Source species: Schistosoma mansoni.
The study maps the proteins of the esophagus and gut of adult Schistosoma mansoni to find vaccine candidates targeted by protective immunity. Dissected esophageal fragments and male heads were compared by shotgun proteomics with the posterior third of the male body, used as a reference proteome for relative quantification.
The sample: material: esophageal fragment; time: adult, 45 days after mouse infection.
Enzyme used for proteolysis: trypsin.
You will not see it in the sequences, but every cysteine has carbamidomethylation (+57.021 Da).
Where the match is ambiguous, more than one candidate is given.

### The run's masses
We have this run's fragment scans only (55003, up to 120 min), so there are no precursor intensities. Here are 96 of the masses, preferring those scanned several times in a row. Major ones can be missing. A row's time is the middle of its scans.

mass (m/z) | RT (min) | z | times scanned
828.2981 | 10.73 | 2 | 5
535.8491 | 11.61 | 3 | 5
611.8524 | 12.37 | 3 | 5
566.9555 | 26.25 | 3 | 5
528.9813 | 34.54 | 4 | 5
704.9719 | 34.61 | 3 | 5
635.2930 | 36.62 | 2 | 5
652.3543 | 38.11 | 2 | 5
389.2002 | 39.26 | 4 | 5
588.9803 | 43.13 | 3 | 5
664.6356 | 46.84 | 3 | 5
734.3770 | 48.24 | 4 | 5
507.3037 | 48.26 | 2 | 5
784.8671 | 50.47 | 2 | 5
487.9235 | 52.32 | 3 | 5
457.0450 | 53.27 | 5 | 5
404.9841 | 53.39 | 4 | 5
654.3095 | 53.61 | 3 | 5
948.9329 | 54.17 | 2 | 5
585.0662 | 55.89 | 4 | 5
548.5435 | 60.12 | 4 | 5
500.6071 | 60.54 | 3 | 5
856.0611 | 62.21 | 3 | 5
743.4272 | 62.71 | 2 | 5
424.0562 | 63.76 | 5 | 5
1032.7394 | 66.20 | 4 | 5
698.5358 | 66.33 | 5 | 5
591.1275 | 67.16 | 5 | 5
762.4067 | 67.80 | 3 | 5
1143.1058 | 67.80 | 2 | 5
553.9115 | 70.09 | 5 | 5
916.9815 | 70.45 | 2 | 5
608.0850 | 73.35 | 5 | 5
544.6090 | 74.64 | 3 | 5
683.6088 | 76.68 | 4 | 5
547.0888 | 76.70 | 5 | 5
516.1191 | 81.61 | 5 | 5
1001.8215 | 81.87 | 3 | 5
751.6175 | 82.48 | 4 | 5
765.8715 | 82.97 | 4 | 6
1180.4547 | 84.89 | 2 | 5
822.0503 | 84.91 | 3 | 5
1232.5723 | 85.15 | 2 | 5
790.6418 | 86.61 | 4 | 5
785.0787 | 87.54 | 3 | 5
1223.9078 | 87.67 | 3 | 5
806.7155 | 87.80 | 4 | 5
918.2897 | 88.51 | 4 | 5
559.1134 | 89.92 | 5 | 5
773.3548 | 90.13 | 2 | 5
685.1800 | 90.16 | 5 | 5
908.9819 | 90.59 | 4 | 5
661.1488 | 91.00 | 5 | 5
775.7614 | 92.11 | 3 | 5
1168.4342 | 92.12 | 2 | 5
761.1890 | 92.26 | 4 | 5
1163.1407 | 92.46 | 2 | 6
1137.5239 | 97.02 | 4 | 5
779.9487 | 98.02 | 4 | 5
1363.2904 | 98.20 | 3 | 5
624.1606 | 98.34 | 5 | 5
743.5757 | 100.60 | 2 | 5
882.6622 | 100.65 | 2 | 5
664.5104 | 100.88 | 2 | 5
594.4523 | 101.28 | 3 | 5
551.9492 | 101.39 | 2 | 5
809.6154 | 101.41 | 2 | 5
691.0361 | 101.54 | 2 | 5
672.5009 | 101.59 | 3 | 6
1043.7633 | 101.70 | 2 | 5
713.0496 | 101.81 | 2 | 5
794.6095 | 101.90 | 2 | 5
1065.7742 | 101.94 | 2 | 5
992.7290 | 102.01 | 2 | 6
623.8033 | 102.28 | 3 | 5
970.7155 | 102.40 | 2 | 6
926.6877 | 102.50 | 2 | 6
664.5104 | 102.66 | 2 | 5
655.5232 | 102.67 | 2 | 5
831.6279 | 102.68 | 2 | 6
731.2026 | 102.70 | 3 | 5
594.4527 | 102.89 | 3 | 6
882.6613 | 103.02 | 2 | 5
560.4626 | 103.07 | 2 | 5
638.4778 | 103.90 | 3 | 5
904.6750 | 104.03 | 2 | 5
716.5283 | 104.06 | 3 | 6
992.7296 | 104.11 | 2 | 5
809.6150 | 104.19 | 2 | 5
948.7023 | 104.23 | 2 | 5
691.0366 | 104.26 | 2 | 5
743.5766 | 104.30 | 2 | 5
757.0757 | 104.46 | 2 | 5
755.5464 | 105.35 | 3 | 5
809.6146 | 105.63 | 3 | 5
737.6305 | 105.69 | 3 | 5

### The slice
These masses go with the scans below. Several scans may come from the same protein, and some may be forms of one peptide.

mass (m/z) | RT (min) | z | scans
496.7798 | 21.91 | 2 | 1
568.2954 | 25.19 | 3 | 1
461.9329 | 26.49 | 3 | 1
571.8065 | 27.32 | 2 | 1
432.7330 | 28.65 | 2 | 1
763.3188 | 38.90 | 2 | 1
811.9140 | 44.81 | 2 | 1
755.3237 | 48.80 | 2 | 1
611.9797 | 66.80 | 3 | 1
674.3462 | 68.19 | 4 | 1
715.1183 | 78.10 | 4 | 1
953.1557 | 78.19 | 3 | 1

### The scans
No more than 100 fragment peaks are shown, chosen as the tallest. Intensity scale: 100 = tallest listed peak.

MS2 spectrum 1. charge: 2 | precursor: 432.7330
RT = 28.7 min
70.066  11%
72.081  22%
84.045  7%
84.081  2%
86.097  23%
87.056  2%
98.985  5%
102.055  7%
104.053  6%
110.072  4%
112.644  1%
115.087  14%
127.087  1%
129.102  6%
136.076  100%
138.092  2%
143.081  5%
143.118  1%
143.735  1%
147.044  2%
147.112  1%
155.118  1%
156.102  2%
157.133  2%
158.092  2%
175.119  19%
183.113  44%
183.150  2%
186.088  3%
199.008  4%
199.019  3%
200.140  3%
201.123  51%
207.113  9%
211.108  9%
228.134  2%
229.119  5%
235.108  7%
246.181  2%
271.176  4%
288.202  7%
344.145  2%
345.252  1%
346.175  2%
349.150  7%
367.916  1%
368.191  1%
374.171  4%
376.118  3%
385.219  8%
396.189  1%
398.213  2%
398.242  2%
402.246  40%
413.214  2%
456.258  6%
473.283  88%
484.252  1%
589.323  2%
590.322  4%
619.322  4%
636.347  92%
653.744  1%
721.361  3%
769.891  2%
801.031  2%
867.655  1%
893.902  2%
Fragment annotation: 175.119 (y1), 288.202 (y2), 402.246 (y3), 473.283 (y4), 636.347 (y5), 229.119 (b2), 158.092 (y1-NH3), 271.176 (y2-NH3), 385.219 (y3-NH3), 456.258 (y4-NH3), 619.322 (y5-NH3), 211.108 (b2-H2O), 374.171 (b3-H2O), 102.055 (a1), 201.123 (a2), 186.088 (int(AN)), 200.140 (int(NI-CO)), 207.113 (int(YA-CO)), 228.134 (int(NI)), 235.108 (int(YA)), 349.150 (int(YAN)), 72.081 (immonium V), 84.045 (immonium E-H2O), 86.097 (immonium L/I), 87.056 (immonium N), 136.076 (immonium Y)
Potential peptides:
1. EVYANIR (confident, 99%)
Protein: Uncharacterized protein (C4Q310)

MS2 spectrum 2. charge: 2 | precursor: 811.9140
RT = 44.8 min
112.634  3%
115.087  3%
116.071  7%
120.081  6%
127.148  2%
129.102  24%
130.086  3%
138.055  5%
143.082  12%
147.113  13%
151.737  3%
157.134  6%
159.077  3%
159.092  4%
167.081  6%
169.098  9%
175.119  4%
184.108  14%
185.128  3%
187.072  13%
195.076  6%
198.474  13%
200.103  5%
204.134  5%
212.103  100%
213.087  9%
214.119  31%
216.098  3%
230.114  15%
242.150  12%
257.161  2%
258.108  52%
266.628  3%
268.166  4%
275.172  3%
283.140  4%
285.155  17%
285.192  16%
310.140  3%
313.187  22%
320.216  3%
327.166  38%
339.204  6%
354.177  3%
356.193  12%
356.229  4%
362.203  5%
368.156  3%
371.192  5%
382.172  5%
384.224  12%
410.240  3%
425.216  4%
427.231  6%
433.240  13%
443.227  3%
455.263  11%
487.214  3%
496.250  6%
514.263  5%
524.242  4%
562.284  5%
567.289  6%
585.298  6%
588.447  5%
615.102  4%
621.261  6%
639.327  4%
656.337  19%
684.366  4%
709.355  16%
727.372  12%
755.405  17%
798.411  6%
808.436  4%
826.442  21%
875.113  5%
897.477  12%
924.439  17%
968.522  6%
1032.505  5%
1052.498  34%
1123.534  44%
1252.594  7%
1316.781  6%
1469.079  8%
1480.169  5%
Fragment annotation: 116.071 (y1), 230.114 (y2), 327.166 (y3), 143.082 (b2), 214.119 (b3), 313.187 (b4), 384.224 (b5), 455.263 (b6), 684.366 (b8), 755.405 (b9), 826.442 (b10), 897.477 (b11), 968.522 (b12), 212.103 (y2-H2O), 213.087 (y2-NH3), 310.140 (y3-NH3), 808.436 (b10-H2O), 115.087 (a2), 285.192 (a4), 356.229 (a5), 242.150 (int(AAV)), 258.108 (int(AAN[Deamidated])), 285.155 (int(AAAA))
Potential peptides:
1. AAAVAATQAAAAAAAN[Deamidated]PNP (likely, 75%)
2. AAAVAATQAAAAAAANPNP picked at isotope +1 (unlikely, 15%)
The extra dalton could be deamidation or an isotope peak.
Protein: Tubulin gamma chain (A0A3Q0KEB3)

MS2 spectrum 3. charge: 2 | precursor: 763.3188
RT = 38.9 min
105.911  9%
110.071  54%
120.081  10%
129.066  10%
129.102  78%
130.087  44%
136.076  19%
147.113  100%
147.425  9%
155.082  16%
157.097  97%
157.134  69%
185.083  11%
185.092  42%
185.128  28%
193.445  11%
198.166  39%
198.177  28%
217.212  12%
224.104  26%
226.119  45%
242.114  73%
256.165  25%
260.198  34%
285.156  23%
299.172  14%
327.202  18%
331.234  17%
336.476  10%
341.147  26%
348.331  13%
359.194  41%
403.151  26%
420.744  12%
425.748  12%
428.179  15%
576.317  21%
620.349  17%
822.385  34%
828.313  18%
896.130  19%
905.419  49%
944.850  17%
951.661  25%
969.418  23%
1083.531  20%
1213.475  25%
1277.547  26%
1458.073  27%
Fragment annotation: 147.113 (y1), 260.198 (y2), 331.234 (y3), 576.317 (y5), 822.385 (y7), 969.418 (y8), 185.092 (b2), 242.114 (b3), 428.179 (b5), 129.102 (y1-H2O), 130.087 (y1-NH3), 905.419 (y8-CH4SO), 1277.547 (y12-CH4SO), 224.104 (b3-H2O), 157.097 (a2), 226.119 (int(PGA)), 341.147 (int(PGAD))
Potential peptides:
1. SPGADEM[Oxidation]MDNMALK (probable, 95%)
Protein: Uncharacterized protein (C4Q310)

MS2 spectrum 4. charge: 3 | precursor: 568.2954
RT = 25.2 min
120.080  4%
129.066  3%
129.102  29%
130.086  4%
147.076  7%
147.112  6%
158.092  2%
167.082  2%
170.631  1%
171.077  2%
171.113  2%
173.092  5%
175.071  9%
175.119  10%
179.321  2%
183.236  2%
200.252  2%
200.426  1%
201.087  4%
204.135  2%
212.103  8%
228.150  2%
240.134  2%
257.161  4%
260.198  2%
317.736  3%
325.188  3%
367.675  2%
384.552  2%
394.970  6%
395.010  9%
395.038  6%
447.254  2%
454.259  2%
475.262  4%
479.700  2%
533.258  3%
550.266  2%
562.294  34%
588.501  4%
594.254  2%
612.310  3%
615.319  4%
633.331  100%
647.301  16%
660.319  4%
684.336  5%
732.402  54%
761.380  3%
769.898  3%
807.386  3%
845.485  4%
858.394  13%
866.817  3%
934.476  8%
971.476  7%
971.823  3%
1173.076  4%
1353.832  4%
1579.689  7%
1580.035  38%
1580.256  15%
Fragment annotation: 175.119 (y1), 475.262 (y4), 562.294 (y5), 633.331 (y6), 732.402 (y7), 845.485 (y8), 175.071 (b2), 533.258 (b5), 647.301 (b6), 858.394 (b8), 971.476 (b9), 158.092 (y1-NH3), 257.161 (y2-NH3), 615.319 (y6-H2O), 147.076 (a2), 171.113 (int(VA)), 212.103 (int(NP)), 325.188 (int(PNL))
Potential peptides:
1. SSTKENPNLVASSNVR (confident, 99%)
Protein: Uncharacterized protein (C4Q310)

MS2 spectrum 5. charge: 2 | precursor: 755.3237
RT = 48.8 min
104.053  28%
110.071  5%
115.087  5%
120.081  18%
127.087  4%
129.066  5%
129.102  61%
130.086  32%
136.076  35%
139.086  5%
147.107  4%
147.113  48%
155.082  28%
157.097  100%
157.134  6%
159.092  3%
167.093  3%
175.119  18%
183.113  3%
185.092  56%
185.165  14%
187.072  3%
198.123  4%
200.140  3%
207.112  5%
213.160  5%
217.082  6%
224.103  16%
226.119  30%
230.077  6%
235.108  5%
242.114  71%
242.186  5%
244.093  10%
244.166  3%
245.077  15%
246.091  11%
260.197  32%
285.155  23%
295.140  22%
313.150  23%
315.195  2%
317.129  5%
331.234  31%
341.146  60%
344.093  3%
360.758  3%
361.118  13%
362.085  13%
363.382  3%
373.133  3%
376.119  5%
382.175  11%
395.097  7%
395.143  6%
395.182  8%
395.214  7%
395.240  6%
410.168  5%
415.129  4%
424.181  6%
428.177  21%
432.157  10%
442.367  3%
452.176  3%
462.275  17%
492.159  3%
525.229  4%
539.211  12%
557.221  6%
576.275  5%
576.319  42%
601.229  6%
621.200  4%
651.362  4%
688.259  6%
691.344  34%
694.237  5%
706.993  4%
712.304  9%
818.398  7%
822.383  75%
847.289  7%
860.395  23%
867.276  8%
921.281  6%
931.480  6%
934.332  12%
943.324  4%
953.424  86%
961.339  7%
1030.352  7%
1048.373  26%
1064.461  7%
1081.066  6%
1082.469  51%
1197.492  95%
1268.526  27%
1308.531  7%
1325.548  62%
Against scan 3, the neutral mass is about 15.99 Da lighter. Recurring here: that scan's b2, b3, b5, y1, y2, y3, y5 and y7. Shifted by that mass: that scan's y8 to 953.424.
Fragment annotation: 147.113 (y1), 260.197 (y2), 331.234 (y3), 462.275 (y4), 576.319 (y5), 691.344 (y6), 822.383 (y7), 953.424 (y8), 1082.469 (y9), 1197.492 (y10), 1268.526 (y11), 1325.548 (y12), 185.092 (b2), 242.114 (b3), 313.150 (b4), 428.177 (b5), 557.221 (b6), 688.259 (b7), 934.332 (b9), 1048.373 (b10), 129.102 (y1-H2O), 130.086 (y1-NH3), 242.186 (y2-H2O), 1064.461 (y9-H2O), 1308.531 (y12-NH3), 224.103 (b3-H2O), 295.140 (b4-H2O), 410.168 (b5-H2O), 539.211 (b6-H2O), 1030.352 (b10-H2O), 157.097 (a2), 285.155 (a4), 127.087 (int(PG-CO)), 129.066 (int(GA)), 155.082 (int(PG)), 187.072 (int(AD)), 217.082 (int(DE-CO)), 226.119 (int(PGA)), 230.077 (int(DN)), 244.093 (int(GAD)), 245.077 (int(DE)), 246.091 (int(NM)), 317.129 (int(NMA)), 341.146 (int(PGAD)), 361.118 (int(MDN)), 373.133 (int(GADE)), 376.119 (int(DEM)), 432.157 (int(DNMA)), 492.159 (int(MMDN)), 601.229 (int(PGADEM)), 104.053 (immonium M)
Potential peptides:
1. SPGADEMMDNMALK (confident, 99%)
Protein: Uncharacterized protein (C4Q310)

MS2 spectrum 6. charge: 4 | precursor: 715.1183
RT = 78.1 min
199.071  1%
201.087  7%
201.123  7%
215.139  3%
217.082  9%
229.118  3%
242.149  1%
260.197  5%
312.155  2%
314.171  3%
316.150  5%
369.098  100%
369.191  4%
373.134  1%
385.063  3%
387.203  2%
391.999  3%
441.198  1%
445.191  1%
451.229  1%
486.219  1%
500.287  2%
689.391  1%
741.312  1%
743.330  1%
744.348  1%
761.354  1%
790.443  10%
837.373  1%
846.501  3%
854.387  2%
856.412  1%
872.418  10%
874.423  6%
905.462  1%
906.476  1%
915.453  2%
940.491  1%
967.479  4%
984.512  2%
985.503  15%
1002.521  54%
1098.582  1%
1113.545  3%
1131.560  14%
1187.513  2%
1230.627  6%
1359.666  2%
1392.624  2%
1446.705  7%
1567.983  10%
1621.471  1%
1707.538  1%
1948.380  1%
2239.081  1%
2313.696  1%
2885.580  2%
Fragment annotation: 260.197 (y2), 689.391 (y6), 790.443 (y7), 905.462 (y8), 1002.521 (y9), 1131.560 (y10), 1230.627 (y11), 1359.666 (y12), 1446.705 (y13), 915.453 (y24 3+), 201.123 (b2), 387.203 (b3), 500.287 (b4), 872.418 (b7), 985.503 (b8), 1098.582 (b9), 984.512 (y9-H2O), 1113.545 (y10-H2O), 369.191 (b3-H2O), 967.479 (b8-H2O), 2239.081 (b20-NH3), 199.071 (int(SE-H2O)), 201.087 (int(AE)), 217.082 (int(SE)), 229.118 (int(DL)), 242.149 (int(LQ)), 314.171 (int(IAE)), 316.150 (int(SEV)), 373.134 (int(QED)), 441.198 (int(VEPD)), 445.191 (int(SEVE)), 486.219 (int(LQED))
Potential peptides:
1. LSWLQEDLIAEISEVEPDTSRGEIK (confident, 99%)
Protein: Uncharacterized protein (C4Q310)

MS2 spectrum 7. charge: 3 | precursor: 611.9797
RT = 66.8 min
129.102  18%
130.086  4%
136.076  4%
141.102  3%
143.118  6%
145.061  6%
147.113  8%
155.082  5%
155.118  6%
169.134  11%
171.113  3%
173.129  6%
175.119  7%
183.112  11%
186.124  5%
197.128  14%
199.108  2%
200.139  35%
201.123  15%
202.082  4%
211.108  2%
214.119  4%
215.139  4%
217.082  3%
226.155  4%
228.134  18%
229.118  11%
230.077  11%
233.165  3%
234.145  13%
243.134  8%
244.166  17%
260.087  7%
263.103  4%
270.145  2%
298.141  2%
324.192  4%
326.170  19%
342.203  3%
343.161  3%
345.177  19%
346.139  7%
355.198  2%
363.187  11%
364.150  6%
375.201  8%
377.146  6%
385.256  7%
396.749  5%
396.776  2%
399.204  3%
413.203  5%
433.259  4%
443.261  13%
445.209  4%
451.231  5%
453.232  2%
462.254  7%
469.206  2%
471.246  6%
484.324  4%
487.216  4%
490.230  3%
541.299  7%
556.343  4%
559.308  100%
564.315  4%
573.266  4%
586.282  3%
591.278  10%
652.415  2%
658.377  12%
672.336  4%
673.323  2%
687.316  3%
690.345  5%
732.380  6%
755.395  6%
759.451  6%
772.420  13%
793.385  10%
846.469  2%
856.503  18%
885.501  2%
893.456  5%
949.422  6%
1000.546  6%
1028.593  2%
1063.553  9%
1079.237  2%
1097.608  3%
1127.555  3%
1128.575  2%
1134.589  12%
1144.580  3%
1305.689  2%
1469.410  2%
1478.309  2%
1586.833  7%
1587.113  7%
Fragment annotation: 147.113 (y1), 234.145 (y2), 363.187 (y3), 462.254 (y4), 559.308 (y5), 658.377 (y6), 772.420 (y7), 885.501 (y8), 1144.580 (y11), 228.134 (b2), 375.201 (b3), 490.230 (b4), 591.278 (b5), 690.345 (b6), 949.422 (b9), 129.102 (y1-H2O), 130.086 (y1-NH3), 345.177 (y3-H2O), 541.299 (y5-H2O), 755.395 (y7-NH3), 1127.555 (y11-NH3), 211.108 (b2-NH3), 573.266 (b5-H2O), 672.336 (b6-H2O), 673.323 (b6-NH3), 200.139 (a2), 145.061 (int(SG)), 169.134 (int(VP-CO)), 173.129 (int(TV-CO)), 183.112 (int(TV-H2O)), 186.124 (int(NV-CO)), 197.128 (int(VP)), 201.123 (int(TV)), 214.119 (int(NV)), 217.082 (int(DT)), 260.087 (int(SGD)), 263.103 (int(FD)), 326.170 (int(PVE)), 343.161 (int(DLN)), 346.139 (int(FDT-H2O)), 364.150 (int(FDT)), 413.203 (int(PVES))
Potential peptides:
1. NLFDTVSGDLNVPVESK (confident, 99%)
Protein: Uncharacterized protein (C4Q310)
Probably co-isolated: EVIELPVKHPELFDALGIAQPK, 4+, precursor 611.60. Ions: 229.118 (b2), 244.166 (y2), 342.203 (b3), 443.261 (y4), 471.246 (b4), 556.343 (y5)

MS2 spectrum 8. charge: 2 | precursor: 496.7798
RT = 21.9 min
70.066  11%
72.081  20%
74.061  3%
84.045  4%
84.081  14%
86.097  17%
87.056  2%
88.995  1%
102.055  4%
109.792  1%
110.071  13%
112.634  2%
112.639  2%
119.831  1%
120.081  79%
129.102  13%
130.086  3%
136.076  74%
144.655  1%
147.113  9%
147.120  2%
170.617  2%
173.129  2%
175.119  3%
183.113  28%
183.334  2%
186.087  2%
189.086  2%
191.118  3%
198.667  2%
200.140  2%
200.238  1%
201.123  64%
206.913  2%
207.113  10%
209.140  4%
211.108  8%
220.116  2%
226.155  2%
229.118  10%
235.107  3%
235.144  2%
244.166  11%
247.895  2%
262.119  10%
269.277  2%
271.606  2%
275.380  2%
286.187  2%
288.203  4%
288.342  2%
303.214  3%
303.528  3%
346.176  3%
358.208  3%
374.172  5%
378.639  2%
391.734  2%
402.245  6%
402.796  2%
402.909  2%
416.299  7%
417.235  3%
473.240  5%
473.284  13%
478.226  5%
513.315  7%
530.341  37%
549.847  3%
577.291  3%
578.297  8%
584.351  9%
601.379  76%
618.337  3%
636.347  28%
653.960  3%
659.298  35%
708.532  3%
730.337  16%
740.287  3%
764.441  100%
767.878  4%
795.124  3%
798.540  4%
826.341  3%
Against scan 1, this peptide measures about 128.09 Da heavier. The peaks in common include that scan's b2. Shifted by that mass: scan 1's y1 to 303.214 (y2 here), y2 to 416.299 (y3 here), y3 to 530.341 (y4 here), y4 to 601.379 (y5 here), y5 to 764.441 (y6 here).
Fragment annotation: 147.113 (y1), 303.214 (y2), 416.299 (y3), 530.341 (y4), 601.379 (y5), 764.441 (y6), 229.118 (b2), 129.102 (y1-H2O), 130.086 (y1-NH3), 286.187 (y2-NH3), 513.315 (y4-NH3), 584.351 (y5-NH3), 211.108 (b2-H2O), 374.172 (b3-H2O), 102.055 (a1), 201.123 (a2), 186.087 (int(AN)), 207.113 (int(YA-CO)), 235.107 (int(YA)), 72.081 (immonium V), 84.045 (immonium E-H2O), 84.081 (immonium K-NH3), 86.097 (immonium L/I), 87.056 (immonium N), 136.076 (immonium Y)
Potential peptides:
1. EVYANIRK (confident, 99%)
Protein: Uncharacterized protein (C4Q310)

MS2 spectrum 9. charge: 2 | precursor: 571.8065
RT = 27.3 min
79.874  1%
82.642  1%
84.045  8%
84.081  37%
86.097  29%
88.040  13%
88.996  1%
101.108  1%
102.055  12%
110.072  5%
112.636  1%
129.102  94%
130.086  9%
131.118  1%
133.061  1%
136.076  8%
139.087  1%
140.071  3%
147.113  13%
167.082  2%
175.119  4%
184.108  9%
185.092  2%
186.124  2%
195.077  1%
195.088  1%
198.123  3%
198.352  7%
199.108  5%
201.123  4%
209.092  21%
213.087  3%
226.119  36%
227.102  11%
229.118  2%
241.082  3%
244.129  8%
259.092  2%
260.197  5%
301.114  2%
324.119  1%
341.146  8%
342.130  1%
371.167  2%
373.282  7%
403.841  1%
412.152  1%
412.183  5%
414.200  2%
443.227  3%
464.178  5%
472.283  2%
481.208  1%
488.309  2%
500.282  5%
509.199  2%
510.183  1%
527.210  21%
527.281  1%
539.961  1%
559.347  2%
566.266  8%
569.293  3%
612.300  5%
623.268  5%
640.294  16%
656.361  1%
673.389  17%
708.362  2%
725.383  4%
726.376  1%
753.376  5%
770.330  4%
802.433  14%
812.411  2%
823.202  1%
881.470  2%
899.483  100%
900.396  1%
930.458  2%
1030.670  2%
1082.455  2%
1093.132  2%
Fragment annotation: 147.113 (y1), 260.197 (y2), 373.282 (y3), 488.309 (y4), 559.347 (y5), 673.389 (y6), 802.433 (y7), 899.483 (y8), 244.129 (b2), 770.330 (b7), 129.102 (y1-H2O), 130.086 (y1-NH3), 656.361 (y6-NH3), 881.470 (y8-H2O), 226.119 (b2-H2O), 227.102 (b2-NH3), 88.040 (a1), 201.123 (int(DL-CO)), 229.118 (int(DL)), 301.114 (int(NAD)), 341.146 (int(PEN)), 412.183 (int(PENA)), 414.200 (int(NADL)), 527.210 (int(PENAD)), 640.294 (int(PENADL)), 84.045 (immonium E-H2O), 84.081 (immonium K-NH3), 86.097 (immonium L/I), 101.108 (immonium K), 102.055 (immonium E)
Potential peptides:
1. DKPENADLLK (confident, 99%)
Protein: Uncharacterized protein (C4Q310)

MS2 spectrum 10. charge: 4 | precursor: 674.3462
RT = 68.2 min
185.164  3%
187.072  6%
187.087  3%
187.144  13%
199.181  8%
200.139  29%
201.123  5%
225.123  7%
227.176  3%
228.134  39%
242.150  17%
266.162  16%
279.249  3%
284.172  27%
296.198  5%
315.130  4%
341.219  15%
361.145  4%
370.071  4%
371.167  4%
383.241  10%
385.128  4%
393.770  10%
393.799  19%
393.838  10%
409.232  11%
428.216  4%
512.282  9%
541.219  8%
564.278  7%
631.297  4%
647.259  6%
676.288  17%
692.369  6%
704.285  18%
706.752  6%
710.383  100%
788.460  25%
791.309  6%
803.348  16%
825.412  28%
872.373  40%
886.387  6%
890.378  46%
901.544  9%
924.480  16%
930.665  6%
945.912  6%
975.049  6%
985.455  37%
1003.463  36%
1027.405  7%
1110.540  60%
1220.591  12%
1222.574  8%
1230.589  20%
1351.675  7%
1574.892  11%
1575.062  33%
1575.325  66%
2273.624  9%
Fragment annotation: 284.172 (y2), 383.241 (y3), 512.282 (y4), 710.383 (y6), 825.412 (y7), 924.480 (y8), 1110.540 (y10), 1351.675 (y12), 541.219 (b5), 704.285 (b6), 803.348 (b7), 890.378 (b8), 1003.463 (b9), 1230.589 (b11), 266.162 (y2-H2O), 692.369 (y6-H2O), 1220.591 (y11-H2O), 872.373 (b8-H2O), 985.455 (b9-H2O), 676.288 (a6), 187.072 (int(GE)), 199.181 (int(IL-CO)), 200.139 (int(LN-CO)), 201.123 (int(SI)), 227.176 (int(IL)), 228.134 (int(LN)), 242.150 (int(IQ)), 315.130 (int(QGE)), 341.219 (int(ILN)), 385.128 (int(SHC)), 428.216 (int(IQGE)), 564.278 (int(PTEVH))
Potential peptides:
1. GVSHCYVSILNIIQGEVDPTEVHK (confident, 99%)
Protein: Tubulin gamma chain (A0A3Q0KEB3)

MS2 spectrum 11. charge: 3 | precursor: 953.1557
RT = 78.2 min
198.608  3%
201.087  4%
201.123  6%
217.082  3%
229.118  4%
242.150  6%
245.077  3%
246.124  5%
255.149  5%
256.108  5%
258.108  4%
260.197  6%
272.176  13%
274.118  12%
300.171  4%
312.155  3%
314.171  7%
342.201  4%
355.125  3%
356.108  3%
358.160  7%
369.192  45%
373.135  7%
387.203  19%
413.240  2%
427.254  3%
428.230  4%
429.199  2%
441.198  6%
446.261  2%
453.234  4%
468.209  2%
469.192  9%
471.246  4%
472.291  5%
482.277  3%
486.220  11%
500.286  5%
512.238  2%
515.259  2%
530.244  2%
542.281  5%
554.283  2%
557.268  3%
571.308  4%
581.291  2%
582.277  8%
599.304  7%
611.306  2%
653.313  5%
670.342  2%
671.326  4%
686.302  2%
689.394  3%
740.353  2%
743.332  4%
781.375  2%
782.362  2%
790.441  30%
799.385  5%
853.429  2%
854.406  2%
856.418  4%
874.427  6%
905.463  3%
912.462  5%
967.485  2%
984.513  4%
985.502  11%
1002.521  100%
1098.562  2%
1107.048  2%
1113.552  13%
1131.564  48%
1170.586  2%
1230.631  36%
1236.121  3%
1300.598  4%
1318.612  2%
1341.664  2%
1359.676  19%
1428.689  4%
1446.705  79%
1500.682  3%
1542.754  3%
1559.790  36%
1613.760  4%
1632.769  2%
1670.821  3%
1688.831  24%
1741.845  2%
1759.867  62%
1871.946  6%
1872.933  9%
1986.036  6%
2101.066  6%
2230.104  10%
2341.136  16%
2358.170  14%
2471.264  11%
The same neutral mass as scan 6, in a different charge state and at about the same time. Shared peaks include that scan's y6, y7, y8, y9, y10, y11, y12 and y13.
Fragment annotation: 260.197 (y2), 446.261 (y4), 689.394 (y6), 790.441 (y7), 905.463 (y8), 453.234 (y8 2+), 1002.521 (y9), 1131.564 (y10), 1230.631 (y11), 1359.676 (y12), 1446.705 (y13), 1559.790 (y14), 1688.831 (y15), 1759.867 (y16), 1986.036 (y18), 2101.066 (y19), 2230.104 (y20), 2358.170 (y21), 2471.264 (y22), 1236.121 (y22 2+), 201.123 (b2), 387.203 (b3), 500.286 (b4), 985.502 (b8), 984.513 (y9-H2O), 1113.552 (y10-H2O), 1341.664 (y12-H2O), 1428.689 (y13-H2O), 1542.754 (y14-NH3), 1670.821 (y15-H2O), 1741.845 (y16-H2O), 1107.048 (y20-NH3 2+), 2341.136 (y21-NH3), 1170.586 (y21-H2O 2+), 369.192 (b3-H2O), 482.277 (b4-H2O), 854.406 (b7-H2O), 967.485 (b8-H2O), 472.291 (a4), 201.087 (int(AE)), 217.082 (int(SE)), 229.118 (int(DL)), 242.150 (int(LQ)), 245.077 (int(ED)), 246.124 (int(SW-CO)), 256.108 (int(SW-H2O)), 258.108 (int(QE)), 272.176 (int(WL-CO)), 274.118 (int(SW)), 300.171 (int(WL)), 314.171 (int(IAE)), 342.201 (int(DLI)), 355.125 (int(QED-H2O)), 358.160 (int(EDL)), 373.135 (int(QED)), 413.240 (int(DLIA)), 427.254 (int(LIAE)), 428.230 (int(WLQ)), 441.198 (int(VEPD)), 471.246 (int(EDLI)), 486.220 (int(LQED)), 515.259 (int(SWLQ)), 557.268 (int(WLQE))
Potential peptides:
1. LSWLQEDLIAEISEVEPDTSRGEIK (confident, 99%)
Protein: Uncharacterized protein (C4Q310)

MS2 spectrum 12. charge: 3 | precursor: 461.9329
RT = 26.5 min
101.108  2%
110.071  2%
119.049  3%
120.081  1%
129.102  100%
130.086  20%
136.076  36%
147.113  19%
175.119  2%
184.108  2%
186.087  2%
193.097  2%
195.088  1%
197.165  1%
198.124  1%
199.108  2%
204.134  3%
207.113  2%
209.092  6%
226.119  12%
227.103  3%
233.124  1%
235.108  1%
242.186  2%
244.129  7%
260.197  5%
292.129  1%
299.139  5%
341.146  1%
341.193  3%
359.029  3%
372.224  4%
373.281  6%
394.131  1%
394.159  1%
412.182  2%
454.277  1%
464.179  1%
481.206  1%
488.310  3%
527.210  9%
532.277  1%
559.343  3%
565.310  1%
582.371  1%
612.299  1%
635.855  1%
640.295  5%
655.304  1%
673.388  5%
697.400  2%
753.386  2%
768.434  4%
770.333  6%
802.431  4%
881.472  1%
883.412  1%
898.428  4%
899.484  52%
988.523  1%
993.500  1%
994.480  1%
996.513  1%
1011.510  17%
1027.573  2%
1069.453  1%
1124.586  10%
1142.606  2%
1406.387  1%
Against scan 9, this peptide measures about 241.18 Da heavier. Recurring here: that scan's y1, y2, y3, y4, y5, y6, y7 and y8. Shifted by that mass: scan 9's b7 to 1011.510 (b9 here).
Fragment annotation: 147.113 (y1), 260.197 (y2), 373.281 (y3), 488.310 (y4), 559.343 (y5), 673.388 (y6), 802.431 (y7), 899.484 (y8), 1027.573 (y9), 1142.606 (y10), 635.855 (y11 2+), 242.186 (b2), 1011.510 (b9), 1124.586 (b10), 129.102 (y1-H2O), 130.086 (y1-NH3), 881.472 (y8-H2O), 993.500 (b9-H2O), 994.480 (b9-NH3), 341.146 (int(PEN)), 372.224 (int(KDK)), 412.182 (int(PENA)), 527.210 (int(PENAD)), 640.295 (int(PENADL)), 101.108 (immonium K)
Potential peptides:
1. IKDKPENADLLK (confident, 99%)
Protein: Uncharacterized protein (C4Q310)

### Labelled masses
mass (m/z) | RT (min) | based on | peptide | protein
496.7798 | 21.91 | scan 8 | EVYANIRK | Uncharacterized protein (C4Q310)
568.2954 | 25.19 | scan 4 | SSTKENPNLVASSNVR | Uncharacterized protein (C4Q310)
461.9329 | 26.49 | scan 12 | IKDKPENADLLK | Uncharacterized protein (C4Q310)
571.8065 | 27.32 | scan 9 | DKPENADLLK | Uncharacterized protein (C4Q310)
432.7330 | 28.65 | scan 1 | EVYANIR | Uncharacterized protein (C4Q310)
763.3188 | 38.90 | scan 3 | SPGADEM[Oxidation]MDNMALK | Uncharacterized protein (C4Q310)
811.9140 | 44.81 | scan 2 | AAAVAATQAAAAAAAN[Deamidated]PNP (uncertain) | Tubulin gamma chain (A0A3Q0KEB3)
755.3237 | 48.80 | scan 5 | SPGADEMMDNMALK | Uncharacterized protein (C4Q310)
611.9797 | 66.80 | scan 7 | NLFDTVSGDLNVPVESK | Uncharacterized protein (C4Q310)
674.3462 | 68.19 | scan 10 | GVSHCYVSILNIIQGEVDPTEVHK | Tubulin gamma chain (A0A3Q0KEB3)
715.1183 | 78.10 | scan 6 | LSWLQEDLIAEISEVEPDTSRGEIK | Uncharacterized protein (C4Q310)
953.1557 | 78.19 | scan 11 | LSWLQEDLIAEISEVEPDTSRGEIK | Uncharacterized protein (C4Q310)

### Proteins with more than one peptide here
- Scans 1, 3, 4, 5, 6, 7, 8, 9, 11 and 12: 8 peptides of Uncharacterized protein (C4Q310). These scans cover residues 45-102, 154-165, 188-201 and 207-214 of its 219 residues.
- Scans 2 and 10: 2 peptides of Tubulin gamma chain (A0A3Q0KEB3). These scans cover residues 294-317 and 435-453 of its 453 residues.